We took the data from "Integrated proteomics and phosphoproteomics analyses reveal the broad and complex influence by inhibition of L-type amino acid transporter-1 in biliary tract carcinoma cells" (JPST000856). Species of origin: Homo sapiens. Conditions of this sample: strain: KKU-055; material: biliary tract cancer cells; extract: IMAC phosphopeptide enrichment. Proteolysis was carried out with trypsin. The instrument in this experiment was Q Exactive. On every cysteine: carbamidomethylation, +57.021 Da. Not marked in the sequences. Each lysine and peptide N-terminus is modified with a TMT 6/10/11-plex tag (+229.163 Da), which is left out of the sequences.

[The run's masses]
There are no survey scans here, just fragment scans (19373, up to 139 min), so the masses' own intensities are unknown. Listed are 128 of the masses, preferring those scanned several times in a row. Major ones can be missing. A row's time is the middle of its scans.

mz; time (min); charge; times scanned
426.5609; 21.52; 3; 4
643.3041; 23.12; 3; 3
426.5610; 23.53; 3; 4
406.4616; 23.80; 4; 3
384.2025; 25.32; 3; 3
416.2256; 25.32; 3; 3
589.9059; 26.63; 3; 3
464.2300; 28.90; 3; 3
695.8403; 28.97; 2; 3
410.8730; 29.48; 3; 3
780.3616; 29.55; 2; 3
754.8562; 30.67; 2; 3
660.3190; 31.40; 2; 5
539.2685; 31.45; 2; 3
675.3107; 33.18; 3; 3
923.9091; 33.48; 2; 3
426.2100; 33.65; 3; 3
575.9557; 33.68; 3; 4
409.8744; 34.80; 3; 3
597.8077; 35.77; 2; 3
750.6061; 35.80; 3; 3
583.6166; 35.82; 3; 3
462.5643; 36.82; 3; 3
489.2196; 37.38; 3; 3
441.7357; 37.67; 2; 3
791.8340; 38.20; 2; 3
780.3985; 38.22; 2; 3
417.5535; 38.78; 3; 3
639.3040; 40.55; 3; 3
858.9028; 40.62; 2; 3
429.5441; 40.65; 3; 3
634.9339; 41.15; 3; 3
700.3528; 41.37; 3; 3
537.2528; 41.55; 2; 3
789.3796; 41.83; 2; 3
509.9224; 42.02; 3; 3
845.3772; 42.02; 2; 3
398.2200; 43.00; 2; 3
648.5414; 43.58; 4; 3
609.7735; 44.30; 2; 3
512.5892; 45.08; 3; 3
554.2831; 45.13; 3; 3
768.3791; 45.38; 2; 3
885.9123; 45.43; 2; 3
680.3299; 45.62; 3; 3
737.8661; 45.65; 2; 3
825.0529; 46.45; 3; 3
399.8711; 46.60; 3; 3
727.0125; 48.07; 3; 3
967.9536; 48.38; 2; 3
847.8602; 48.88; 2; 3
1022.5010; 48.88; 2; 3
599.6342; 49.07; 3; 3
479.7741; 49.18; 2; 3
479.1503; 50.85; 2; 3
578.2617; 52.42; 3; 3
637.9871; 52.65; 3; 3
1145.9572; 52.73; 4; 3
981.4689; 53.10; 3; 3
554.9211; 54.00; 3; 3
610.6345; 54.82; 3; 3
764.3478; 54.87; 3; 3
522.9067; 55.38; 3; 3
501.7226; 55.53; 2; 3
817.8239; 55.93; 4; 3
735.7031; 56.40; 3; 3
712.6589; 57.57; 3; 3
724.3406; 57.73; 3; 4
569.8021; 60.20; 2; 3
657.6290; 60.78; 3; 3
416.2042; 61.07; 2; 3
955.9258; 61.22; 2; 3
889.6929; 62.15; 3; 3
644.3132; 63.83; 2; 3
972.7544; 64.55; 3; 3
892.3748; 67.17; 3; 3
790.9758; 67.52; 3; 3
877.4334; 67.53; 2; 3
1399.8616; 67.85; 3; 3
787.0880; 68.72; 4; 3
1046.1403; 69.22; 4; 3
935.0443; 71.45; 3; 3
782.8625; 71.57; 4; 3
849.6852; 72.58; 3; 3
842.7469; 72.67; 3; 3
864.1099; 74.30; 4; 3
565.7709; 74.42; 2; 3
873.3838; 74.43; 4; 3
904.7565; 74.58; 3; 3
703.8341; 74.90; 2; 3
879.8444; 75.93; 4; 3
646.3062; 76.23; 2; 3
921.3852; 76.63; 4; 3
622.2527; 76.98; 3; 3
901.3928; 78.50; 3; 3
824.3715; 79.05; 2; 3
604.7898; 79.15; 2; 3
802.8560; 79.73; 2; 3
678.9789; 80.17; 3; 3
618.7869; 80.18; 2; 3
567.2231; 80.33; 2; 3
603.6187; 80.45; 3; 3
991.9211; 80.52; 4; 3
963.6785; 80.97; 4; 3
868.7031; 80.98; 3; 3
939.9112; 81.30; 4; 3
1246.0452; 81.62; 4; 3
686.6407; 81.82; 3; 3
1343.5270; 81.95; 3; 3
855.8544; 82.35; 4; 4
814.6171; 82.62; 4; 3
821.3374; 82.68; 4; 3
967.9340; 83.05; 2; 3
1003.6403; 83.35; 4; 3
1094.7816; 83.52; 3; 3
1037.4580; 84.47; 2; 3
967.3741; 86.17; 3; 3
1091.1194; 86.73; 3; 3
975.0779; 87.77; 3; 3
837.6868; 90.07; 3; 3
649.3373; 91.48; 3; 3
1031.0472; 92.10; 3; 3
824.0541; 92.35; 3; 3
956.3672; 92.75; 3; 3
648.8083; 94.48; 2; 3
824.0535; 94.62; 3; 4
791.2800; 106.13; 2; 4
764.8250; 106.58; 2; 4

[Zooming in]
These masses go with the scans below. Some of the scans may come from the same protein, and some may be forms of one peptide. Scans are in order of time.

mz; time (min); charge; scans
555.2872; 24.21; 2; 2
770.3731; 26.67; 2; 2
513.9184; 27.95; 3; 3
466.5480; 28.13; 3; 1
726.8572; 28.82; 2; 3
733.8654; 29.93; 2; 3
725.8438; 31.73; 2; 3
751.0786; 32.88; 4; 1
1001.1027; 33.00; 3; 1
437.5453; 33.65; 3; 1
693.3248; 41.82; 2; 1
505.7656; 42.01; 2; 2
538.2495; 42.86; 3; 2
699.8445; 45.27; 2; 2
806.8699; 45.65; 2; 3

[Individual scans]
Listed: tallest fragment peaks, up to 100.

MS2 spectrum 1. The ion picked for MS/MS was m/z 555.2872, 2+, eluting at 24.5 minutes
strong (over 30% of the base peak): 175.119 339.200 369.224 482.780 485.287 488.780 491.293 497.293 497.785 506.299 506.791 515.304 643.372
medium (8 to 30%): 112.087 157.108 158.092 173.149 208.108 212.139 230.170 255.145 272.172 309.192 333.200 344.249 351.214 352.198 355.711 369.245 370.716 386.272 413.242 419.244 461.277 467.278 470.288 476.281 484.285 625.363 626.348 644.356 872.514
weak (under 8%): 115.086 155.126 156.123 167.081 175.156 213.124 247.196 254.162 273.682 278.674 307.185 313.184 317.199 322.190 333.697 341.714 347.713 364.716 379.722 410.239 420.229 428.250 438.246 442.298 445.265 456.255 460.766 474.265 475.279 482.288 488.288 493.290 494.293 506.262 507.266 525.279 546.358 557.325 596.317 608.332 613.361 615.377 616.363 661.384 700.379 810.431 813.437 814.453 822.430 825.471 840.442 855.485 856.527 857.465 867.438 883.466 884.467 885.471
ID: RTSS(+79.97)PPR
Confidence in the match: fairly confident
Competing matches: RTS(+79.97)SPPR (doubtful)
Peak assignments for the leading candidate:
112.087,imm. R-NH3
157.108,y1-H2O
158.092,y1-NH3
175.119,y1
230.170,whole tag
254.162,y2-H2O
255.145,y2-NH3
272.172,y2
322.190,b4-H3PO4++
351.214,y3-H2O
352.198,y3-NH3
369.224,y3
370.716,b5-H3PO4++
386.272,b1
419.244,b6-H3PO4++
438.246,y4-H3PO4
470.288,b2-NH3
506.299,p-H3PO4++
525.279,y5-H3PO4
546.358,a3
557.325,b3-NH3
643.372,b4-H3PO4

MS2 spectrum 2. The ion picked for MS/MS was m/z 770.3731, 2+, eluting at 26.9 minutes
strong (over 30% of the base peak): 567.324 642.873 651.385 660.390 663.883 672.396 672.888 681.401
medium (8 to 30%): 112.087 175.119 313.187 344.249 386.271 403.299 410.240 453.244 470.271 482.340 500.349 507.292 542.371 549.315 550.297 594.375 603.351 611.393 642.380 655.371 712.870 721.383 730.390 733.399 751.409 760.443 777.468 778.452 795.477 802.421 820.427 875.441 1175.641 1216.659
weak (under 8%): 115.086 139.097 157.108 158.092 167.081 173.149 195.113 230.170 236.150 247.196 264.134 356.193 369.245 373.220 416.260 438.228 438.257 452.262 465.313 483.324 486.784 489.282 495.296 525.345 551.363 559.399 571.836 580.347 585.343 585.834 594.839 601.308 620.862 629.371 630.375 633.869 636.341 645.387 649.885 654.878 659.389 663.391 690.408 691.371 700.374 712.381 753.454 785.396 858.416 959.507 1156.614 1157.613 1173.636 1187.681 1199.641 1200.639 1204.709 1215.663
ID: RRS(+79.97)PS(+79.97)PPPTR
Confidence in the match: confident
Peak assignments:
112.087,imm. R-NH3
157.108,y1-H2O
158.092,y1-NH3
175.119,y1
230.170,whole tag
356.193,y3-NH3
373.220,y3
386.271,b1
438.228,b5-H3PO4++
452.262,y4-H2O
453.244,y4-NH3
470.271,y4
525.345,b2-NH3
542.371,b2
549.315,y5-H2O
550.297,y5-NH3
567.324,y5
611.393,b3-H3PO4
636.341,y6-H3PO4
721.383,p-H3PO4++
733.399,y7-H3PO4
875.441,b5-H3PO4

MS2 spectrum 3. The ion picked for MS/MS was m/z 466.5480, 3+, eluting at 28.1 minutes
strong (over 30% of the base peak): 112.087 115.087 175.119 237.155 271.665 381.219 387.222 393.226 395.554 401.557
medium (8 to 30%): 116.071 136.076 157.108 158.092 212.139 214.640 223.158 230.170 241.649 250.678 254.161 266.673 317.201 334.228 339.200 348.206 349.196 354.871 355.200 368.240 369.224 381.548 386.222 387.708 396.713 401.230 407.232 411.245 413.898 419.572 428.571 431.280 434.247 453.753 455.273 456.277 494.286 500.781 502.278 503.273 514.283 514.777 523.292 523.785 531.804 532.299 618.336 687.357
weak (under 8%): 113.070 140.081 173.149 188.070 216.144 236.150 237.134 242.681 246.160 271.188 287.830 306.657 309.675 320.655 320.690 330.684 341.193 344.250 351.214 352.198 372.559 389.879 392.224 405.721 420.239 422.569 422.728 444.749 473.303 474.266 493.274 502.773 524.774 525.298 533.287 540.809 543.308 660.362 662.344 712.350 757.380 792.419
ID: SRS(+79.97)YS(+79.97)PRR
Confidence in the match: fairly confident
Peak assignments:
112.087,imm. R-NH3
136.076,imm. Y
157.108,y1-H2O
158.092,y1-NH3
175.119,y1
214.640,y3++
230.170,whole tag
237.155,b2++
271.665,b3-H3PO4++
317.201,b1
320.655,b3++
330.684,y5-H3PO4++
411.245,y3-NH3
456.277,b2-NH3
473.303,b2
660.362,y5-H3PO4

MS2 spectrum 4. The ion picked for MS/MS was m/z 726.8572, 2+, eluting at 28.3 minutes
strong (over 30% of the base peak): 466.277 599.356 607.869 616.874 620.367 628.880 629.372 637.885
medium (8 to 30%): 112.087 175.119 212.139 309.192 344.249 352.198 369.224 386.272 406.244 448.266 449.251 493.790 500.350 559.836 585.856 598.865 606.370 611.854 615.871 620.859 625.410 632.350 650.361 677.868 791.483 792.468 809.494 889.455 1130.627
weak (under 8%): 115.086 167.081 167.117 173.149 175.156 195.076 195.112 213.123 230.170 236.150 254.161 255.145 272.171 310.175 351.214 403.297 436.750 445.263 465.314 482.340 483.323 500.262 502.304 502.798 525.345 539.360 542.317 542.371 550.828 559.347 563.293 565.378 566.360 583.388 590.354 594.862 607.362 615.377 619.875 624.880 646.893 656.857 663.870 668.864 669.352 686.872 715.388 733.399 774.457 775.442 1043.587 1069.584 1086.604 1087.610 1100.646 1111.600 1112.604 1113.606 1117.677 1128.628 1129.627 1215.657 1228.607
ID: RRT(+79.97)PS(+79.97)PPPR
Confidence in the match: confident
Peak assignments:
112.087,imm. R-NH3
175.119,y1
230.170,whole tag
254.161,y2-H2O
255.145,y2-NH3
272.171,y2
351.214,y3-H2O
352.198,y3-NH3
369.224,y3
386.272,b1
448.266,y4-H2O
449.251,y4-NH3
466.277,y4
525.345,b2-NH3
542.371,b2
625.410,b3-H3PO4
632.350,y6-H3PO4
677.868,p-H3PO4++
889.455,b5-H3PO4

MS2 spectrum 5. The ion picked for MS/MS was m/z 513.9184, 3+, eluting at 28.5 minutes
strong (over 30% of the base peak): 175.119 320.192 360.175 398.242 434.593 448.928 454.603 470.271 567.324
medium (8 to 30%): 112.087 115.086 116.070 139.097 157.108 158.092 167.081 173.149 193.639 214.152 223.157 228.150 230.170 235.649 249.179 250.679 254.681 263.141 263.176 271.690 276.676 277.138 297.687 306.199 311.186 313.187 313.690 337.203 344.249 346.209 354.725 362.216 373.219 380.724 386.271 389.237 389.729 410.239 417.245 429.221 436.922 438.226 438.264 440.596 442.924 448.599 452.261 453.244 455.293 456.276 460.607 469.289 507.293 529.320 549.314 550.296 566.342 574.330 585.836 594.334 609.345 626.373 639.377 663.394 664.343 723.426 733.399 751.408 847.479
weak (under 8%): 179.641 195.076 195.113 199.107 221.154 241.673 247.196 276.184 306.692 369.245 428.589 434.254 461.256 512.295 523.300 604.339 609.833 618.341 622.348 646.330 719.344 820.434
ID: RS(+79.97)PS(+79.97)PPPTRR
Confidence in the match: confident
Peak assignments:
112.087,imm. R-NH3
157.108,y1-H2O
158.092,y1-NH3
175.119,y1
193.639,b1++
228.150,b2-H3PO4++
230.170,whole tag
276.676,b3-H3PO4++
277.138,b2++
313.690,y5++
360.175,b4-H3PO4++
362.216,y6++
386.271,b1
452.261,internal PPTR
455.293,b2-H3PO4
512.295,y4-NH3
529.320,y4
549.314,internal PPPTR
609.345,y5-NH3
626.373,y5
719.344,b4-H3PO4
723.426,y6

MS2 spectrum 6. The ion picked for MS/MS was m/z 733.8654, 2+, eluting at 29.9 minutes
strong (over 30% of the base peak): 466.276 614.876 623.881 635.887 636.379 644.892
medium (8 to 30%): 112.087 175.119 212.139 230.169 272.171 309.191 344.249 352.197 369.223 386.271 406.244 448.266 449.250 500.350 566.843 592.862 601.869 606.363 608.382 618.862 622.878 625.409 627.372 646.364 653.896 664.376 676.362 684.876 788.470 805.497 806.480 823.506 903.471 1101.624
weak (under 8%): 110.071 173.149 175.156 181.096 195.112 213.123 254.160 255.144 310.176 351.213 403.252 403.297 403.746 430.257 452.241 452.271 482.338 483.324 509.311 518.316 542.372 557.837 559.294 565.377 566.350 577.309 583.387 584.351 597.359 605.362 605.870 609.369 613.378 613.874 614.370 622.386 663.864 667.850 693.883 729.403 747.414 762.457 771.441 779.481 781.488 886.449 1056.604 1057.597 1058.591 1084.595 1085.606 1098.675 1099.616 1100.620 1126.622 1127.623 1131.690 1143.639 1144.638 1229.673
ID: RRT(+79.97)PT(+79.97)PPPR
Confidence in the match: confident
Peak assignments:
112.087,imm. R-NH3
175.119,y1
230.169,whole tag
254.160,y2-H2O
255.144,y2-NH3
272.171,y2
351.213,y3-H2O
352.197,y3-NH3
369.223,y3
386.271,b1
448.266,y4-H2O
449.250,y4-NH3
452.241,b5-H3PO4++
466.276,y4
542.372,b2
625.409,b3-H3PO4
646.364,y6-H3PO4
684.876,p-H3PO4++
903.471,b5-H3PO4

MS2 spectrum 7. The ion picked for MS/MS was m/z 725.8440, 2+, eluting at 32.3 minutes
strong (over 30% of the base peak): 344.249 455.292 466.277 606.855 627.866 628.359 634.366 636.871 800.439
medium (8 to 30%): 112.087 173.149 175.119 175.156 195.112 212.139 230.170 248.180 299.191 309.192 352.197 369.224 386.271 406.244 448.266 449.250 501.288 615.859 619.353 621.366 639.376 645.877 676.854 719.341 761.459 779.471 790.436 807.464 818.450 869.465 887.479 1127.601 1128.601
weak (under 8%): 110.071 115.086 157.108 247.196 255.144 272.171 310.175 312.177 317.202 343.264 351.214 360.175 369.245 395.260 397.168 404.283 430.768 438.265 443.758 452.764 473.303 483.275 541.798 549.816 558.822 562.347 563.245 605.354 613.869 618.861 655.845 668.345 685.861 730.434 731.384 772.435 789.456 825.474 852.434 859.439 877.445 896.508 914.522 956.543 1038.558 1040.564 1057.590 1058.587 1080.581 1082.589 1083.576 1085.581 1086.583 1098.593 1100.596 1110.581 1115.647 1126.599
ID: RS(+79.97)PS(+79.97)PAPPPR
Confidence in the match: confident
Peak assignments:
112.087,imm. R-NH3
157.108,y1-H2O
175.119,y1
230.170,whole tag
255.144,y2-NH3
272.171,y2
351.214,y3-H2O
352.197,y3-NH3
369.224,y3
386.271,b1
448.266,y4-H2O
449.250,y4-NH3
455.292,b2-H3PO4
466.277,y4
634.366,y6
676.854,p-H3PO4++
719.341,b4-H3PO4
800.439,y8-H3PO4

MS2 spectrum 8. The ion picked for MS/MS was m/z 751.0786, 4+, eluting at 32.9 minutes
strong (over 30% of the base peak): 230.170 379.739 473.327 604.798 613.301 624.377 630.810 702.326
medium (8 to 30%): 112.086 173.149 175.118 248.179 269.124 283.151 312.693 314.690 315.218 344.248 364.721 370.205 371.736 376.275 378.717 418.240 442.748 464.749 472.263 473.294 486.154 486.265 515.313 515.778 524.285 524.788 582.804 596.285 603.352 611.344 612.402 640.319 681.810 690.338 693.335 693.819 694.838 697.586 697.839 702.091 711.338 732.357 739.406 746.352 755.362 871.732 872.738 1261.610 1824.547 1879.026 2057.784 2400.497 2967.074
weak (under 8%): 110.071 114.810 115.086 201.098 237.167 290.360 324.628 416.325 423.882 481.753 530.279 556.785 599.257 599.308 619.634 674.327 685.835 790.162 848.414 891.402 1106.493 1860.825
ID: RQNQQSSSDSGSSS(+79.97)S(+79.97)SEDERPK
Confidence in the match: doubtful
Competing matches: RQNQQSSSDSGSS(+79.97)S(+79.97)SSEDERPK (doubtful); RQNQQSSSDSGSS(+79.97)SS(+79.97)SEDERPK (doubtful); RQNQQSSSDSGSSSS(+79.97)S(+79.97)EDERPK (doubtful)
Peak assignments for the leading candidate:
112.086,imm. R-NH3
230.170,whole tag
237.167,y2++
314.690,b3++
315.218,y3++
370.205,b4-NH3++
376.275,y1
378.717,b4++
379.739,y4++
442.748,b5++
473.327,y2
486.265,b6++
611.344,b3-NH3
612.402,y3-NH3
630.810,b9++
674.327,b10++
739.406,b4-NH3
746.352,b12++

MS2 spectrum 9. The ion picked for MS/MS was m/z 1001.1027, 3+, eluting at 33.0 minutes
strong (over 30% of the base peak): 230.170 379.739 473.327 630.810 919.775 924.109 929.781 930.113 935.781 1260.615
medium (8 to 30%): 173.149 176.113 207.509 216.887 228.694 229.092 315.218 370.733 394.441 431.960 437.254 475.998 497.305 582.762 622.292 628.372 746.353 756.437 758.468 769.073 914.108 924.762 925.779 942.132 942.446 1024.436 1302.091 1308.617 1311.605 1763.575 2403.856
ID: RQNQQSSSDSGSSSS(+79.97)S(+79.97)EDERPK
Confidence in the match: doubtful
Competing matches: RQNQQSSSDSGSSS(+79.97)S(+79.97)SEDERPK (doubtful); RQNQQSSSDSGSS(+79.97)SSS(+79.97)EDERPK (doubtful); RQNQQSSSDSGSSS(+79.97)SS(+79.97)EDERPK (doubtful)
Peak assignments for the leading candidate:
230.170,whole tag
315.218,y3++
370.733,y4-H2O++
379.739,y4++
437.254,y5++
473.327,y2
497.305,b2-NH3
622.292,b9-NH3++
628.372,b3
630.810,b9++
746.353,b12++
756.437,b4
758.468,y4
1260.615,b9

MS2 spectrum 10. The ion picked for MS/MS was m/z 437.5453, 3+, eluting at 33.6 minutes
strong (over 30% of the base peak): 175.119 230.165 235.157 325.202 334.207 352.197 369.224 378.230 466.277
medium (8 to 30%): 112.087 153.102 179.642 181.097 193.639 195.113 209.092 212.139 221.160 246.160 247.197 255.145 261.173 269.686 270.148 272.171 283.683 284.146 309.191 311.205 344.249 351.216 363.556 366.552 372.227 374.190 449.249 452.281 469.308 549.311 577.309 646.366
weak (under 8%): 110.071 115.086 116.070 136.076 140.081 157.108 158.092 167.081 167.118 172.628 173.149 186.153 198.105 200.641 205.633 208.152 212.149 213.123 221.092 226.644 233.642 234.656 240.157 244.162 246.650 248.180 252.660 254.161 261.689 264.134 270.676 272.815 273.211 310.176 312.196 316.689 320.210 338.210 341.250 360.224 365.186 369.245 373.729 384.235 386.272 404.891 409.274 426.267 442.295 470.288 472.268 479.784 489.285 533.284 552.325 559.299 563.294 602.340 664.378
Against scan 6, this peptide measures about 156.10 Da lighter. The peaks in common include that scan's b1, y1, y2, y3 and y4.
ID: RT(+79.97)PT(+79.97)PPPR
Confidence in the match: confident
Peak assignments:
112.087,imm. R-NH3
157.108,y1-H2O
158.092,y1-NH3
167.118,internal PP-CO
175.119,y1
193.639,b1++
195.113,internal PP
233.642,y4++
235.157,b2-H3PO4++
254.161,y2-H2O
255.145,y2-NH3
272.171,y2
283.683,b3-H3PO4++
284.146,b2++
351.216,y3-H2O
352.197,y3-NH3
369.224,y3
374.190,b4-H3PO4++
386.272,b1
449.249,y4-NH3
466.277,y4
469.308,b2-H3PO4
549.311,y5-H3PO4
646.366,y6-H3PO4

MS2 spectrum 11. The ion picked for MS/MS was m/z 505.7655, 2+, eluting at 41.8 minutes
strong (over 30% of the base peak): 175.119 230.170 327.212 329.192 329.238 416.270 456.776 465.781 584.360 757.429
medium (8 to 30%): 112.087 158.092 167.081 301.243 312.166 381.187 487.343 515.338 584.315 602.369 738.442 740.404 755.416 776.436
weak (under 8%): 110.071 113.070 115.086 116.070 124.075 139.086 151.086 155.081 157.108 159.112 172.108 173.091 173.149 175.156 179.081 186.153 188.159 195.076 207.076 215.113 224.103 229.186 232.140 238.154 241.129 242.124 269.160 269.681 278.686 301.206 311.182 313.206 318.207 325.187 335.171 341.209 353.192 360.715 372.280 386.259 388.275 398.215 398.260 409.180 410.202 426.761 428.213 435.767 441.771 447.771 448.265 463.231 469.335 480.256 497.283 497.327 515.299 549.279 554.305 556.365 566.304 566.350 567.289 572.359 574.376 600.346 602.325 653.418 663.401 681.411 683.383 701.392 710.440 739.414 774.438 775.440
ID: VSVS(+79.97)PGR
Confidence in the match: confident
Peak assignments:
112.087,imm. R-NH3
155.081,internal PG
157.108,y1-H2O
158.092,y1-NH3
175.119,y1
215.113,y2-NH3
230.170,whole tag
232.140,y2
301.243,a1
311.182,y3-H2O
312.166,y3-NH3
329.192,y3
329.238,b1
388.275,a2
398.215,y4-H3PO4
398.260,b2-H2O
416.270,b2
456.776,p-H3PO4++
487.343,a3
497.283,y5-H3PO4
497.327,b3-H2O
515.338,b3
584.315,y6-H3PO4
584.360,b4-H3PO4
681.411,b5-H3PO4

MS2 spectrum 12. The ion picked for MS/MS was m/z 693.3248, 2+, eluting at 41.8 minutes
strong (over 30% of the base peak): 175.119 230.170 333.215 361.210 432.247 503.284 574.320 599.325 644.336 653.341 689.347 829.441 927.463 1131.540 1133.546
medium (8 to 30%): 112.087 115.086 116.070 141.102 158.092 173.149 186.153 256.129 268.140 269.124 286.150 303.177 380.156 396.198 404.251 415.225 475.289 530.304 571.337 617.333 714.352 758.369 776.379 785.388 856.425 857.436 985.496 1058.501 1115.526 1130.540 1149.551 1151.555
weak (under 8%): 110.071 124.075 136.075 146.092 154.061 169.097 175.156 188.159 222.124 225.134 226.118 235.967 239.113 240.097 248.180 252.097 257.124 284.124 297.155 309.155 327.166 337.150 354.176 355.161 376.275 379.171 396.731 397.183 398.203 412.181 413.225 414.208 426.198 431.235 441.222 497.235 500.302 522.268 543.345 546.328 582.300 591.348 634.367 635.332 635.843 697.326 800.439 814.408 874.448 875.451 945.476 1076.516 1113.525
ID: MAAADS(+79.97)VQQR
Confidence in the match: confident
Peak assignments:
112.087,imm. R-NH3
158.092,y1-NH3
175.119,y1
230.170,whole tag
257.124,internal QQ
286.150,y2-NH3
303.177,y2
333.215,a1
361.210,b1
404.251,a2
413.225,y3-H2O
414.208,y3-NH3
431.235,y3
432.247,b2
475.289,a3
503.284,b3
530.304,y4
546.328,a4
574.320,b4
599.325,y5-H3PO4
644.336,p-H3PO4++
689.347,b5
714.352,y6-H3PO4
758.369,b6-H3PO4
785.388,y7-H3PO4
856.425,y8-H3PO4
857.436,b7-H3PO4
927.463,y9-H3PO4
985.496,b8-H3PO4

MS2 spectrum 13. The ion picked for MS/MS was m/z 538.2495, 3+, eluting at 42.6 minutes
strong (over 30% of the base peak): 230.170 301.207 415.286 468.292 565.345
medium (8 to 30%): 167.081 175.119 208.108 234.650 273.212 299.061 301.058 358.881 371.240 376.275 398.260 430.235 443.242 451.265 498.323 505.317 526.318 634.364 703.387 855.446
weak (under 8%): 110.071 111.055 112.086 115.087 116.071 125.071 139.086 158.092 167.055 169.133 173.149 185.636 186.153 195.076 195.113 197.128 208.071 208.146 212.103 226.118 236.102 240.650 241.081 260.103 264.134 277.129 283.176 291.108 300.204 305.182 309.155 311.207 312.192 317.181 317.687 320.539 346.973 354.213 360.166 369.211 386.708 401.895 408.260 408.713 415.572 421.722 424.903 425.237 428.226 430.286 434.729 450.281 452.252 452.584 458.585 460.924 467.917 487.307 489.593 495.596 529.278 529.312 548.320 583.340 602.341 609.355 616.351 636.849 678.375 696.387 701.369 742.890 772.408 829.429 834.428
ID: APQT(+79.97)SSS(+79.97)PPPVR
Confidence in the match: leaning
Competing matches: APQTS(+79.97)SS(+79.97)PPPVR (doubtful); APQTSS(+79.97)S(+79.97)PPPVR (doubtful)
Peak assignments for the leading candidate:
112.086,imm. R-NH3
158.092,y1-NH3
169.133,internal PV-CO
175.119,y1
195.113,internal PP
197.128,internal PV
226.118,internal PQ
230.170,whole tag
234.650,y4++
273.212,a1
283.176,y5++
301.207,b1
317.687,y6-H3PO4++
354.213,y3-NH3
371.240,y3
398.260,b2
450.281,y4-H2O
451.265,y4-NH3
468.292,y4
498.323,a3
526.318,b3
548.320,y5-NH3
565.345,y5
609.355,b4-H3PO4
634.364,y6-H3PO4
696.387,b5-H3PO4

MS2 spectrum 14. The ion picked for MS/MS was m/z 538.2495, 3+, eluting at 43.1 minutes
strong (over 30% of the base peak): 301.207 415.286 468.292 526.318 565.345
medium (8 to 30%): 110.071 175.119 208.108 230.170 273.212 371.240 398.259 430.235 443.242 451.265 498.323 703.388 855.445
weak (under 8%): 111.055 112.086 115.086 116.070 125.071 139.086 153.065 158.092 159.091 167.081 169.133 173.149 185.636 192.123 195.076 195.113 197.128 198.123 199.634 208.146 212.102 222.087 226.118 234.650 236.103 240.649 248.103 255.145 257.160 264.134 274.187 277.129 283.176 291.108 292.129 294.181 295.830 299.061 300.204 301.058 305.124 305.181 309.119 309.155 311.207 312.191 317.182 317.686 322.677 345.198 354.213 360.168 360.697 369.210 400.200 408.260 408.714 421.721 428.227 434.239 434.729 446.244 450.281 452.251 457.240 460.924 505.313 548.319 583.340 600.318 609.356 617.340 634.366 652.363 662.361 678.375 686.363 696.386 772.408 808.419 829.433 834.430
ID: APQT(+79.97)SSS(+79.97)PPPVR
Confidence in the match: fairly confident
Peak assignments:
112.086,imm. R-NH3
158.092,y1-NH3
169.133,internal PV-CO
175.119,y1
195.113,internal PP
197.128,internal PV
198.123,internal PQ-CO
226.118,internal PQ
230.170,whole tag
234.650,y4++
257.160,y2-NH3
273.212,a1
274.187,y2
283.176,y5++
294.181,internal PPV
301.207,b1
317.686,y6-H3PO4++
354.213,y3-NH3
371.240,y3
398.259,b2
450.281,y4-H2O
451.265,y4-NH3
468.292,y4
498.323,a3
526.318,b3
548.319,y5-NH3
565.345,y5
609.356,b4-H3PO4
634.366,y6-H3PO4
696.386,b5-H3PO4

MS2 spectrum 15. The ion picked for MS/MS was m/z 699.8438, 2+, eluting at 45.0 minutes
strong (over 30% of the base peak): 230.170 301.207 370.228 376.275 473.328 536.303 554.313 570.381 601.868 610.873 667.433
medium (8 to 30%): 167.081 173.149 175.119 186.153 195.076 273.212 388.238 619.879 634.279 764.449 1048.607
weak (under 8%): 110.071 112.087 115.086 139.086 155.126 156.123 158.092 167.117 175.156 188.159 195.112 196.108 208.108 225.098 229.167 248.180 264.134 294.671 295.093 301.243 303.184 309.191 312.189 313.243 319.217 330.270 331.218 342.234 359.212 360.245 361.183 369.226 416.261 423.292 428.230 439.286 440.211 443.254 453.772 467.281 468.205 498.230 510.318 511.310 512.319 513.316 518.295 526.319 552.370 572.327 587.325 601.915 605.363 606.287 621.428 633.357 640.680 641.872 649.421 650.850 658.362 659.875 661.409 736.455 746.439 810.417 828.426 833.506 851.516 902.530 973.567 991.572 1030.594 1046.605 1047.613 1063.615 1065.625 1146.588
ID: AS(+79.97)PS(+79.97)PPPK
Confidence in the match: confident
Peak assignments:
167.117,internal PP-CO
195.112,internal PP
230.170,whole tag
273.212,a1
301.207,b1
370.228,b2-H3PO4
376.275,y1
440.211,a2
467.281,b3-H3PO4
468.205,b2
473.328,y2
552.370,y3-H2O
570.381,y3
634.279,b4-H3PO4
649.421,y4-H2O
650.850,p-H3PO4++
667.433,y4
736.455,y5-H3PO4
833.506,y6-H3PO4

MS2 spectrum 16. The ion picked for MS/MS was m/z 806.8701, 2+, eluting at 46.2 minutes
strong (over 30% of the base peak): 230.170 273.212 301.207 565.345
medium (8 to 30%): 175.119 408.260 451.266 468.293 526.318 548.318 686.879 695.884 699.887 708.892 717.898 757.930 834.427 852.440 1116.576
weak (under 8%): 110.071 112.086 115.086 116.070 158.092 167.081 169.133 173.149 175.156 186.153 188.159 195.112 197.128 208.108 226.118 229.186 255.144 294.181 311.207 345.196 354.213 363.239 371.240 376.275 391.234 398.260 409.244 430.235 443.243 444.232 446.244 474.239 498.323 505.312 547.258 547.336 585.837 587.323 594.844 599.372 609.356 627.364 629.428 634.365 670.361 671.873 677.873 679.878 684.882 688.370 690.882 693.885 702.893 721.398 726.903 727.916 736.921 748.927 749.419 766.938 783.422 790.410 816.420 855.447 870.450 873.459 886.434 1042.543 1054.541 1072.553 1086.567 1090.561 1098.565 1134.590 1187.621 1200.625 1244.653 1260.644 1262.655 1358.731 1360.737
Same neutral mass as scan 14, at another charge, but 3 min later. A modification may sit on another residue here, which would move the fragments between the two sites. The peaks in common include that scan's b1, b2, b3, y1, y3, y4 and y5.
ID: APQTS(+79.97)SS(+79.97)PPPVR
Confidence in the match: fairly confident
Peak assignments:
112.086,imm. R-NH3
158.092,y1-NH3
175.119,y1
230.170,whole tag
273.212,a1
294.181,internal PPV
301.207,b1
354.213,y3-NH3
371.240,y3
391.234,internal PPPV
398.260,b2
451.266,y4-NH3
468.293,y4
498.323,a3
526.318,b3
548.318,y5-NH3
565.345,y5
599.372,a4
609.356,b4-H2O
627.364,b4
634.365,y6-H3PO4
721.398,y7-H3PO4
783.422,b6-H3PO4

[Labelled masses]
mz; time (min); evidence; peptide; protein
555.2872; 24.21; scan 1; RTSS(+79.97)PPR (site uncertain); SRRM1
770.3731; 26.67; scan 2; RRS(+79.97)PS(+79.97)PPPTR; SRRM1
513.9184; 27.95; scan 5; RS(+79.97)PS(+79.97)PPPTRR; SRRM1
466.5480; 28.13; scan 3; SRS(+79.97)YS(+79.97)PRR; SRRM1 (or a close relative)
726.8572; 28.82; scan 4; RRT(+79.97)PS(+79.97)PPPR; SRRM1
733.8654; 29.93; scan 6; RRT(+79.97)PT(+79.97)PPPR; SRRM1
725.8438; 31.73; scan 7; RS(+79.97)PS(+79.97)PAPPPR; SRRM1
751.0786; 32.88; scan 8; RQNQQSSSDSGSSS(+79.97)S(+79.97)SEDERPK (only a guess); SRRM1, if the peptide is right
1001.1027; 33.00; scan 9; RQNQQSSSDSGSSSS(+79.97)S(+79.97)EDERPK (only a guess); SRRM1, if the peptide is right
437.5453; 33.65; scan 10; RT(+79.97)PT(+79.97)PPPR; SRRM1
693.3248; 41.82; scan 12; MAAADS(+79.97)VQQR; SRRM1
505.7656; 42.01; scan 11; VSVS(+79.97)PGR; SRRM1
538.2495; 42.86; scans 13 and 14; APQT(+79.97)SSS(+79.97)PPPVR; SRRM1
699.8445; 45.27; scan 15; AS(+79.97)PS(+79.97)PPPK; SRRM1
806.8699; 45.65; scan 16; APQTS(+79.97)SS(+79.97)PPPVR; SRRM1

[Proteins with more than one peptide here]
- Scans 1, 2, 3, 4, 5, 6, 7, 10, 11, 12, 13, 14, 15 and 16: 12 peptides of Serine/arginine repetitive matrix protein 1 (SRRM1, Q8IYB3). These scans cover residues 306-313, 377-383, 428-434, 473-482, 547-557, 559-568, 570-587, 625-632 and 690-701 of its 904 residues. 1 of the peptides could also come from a close relative. Scans 8 and 9 may belong here too.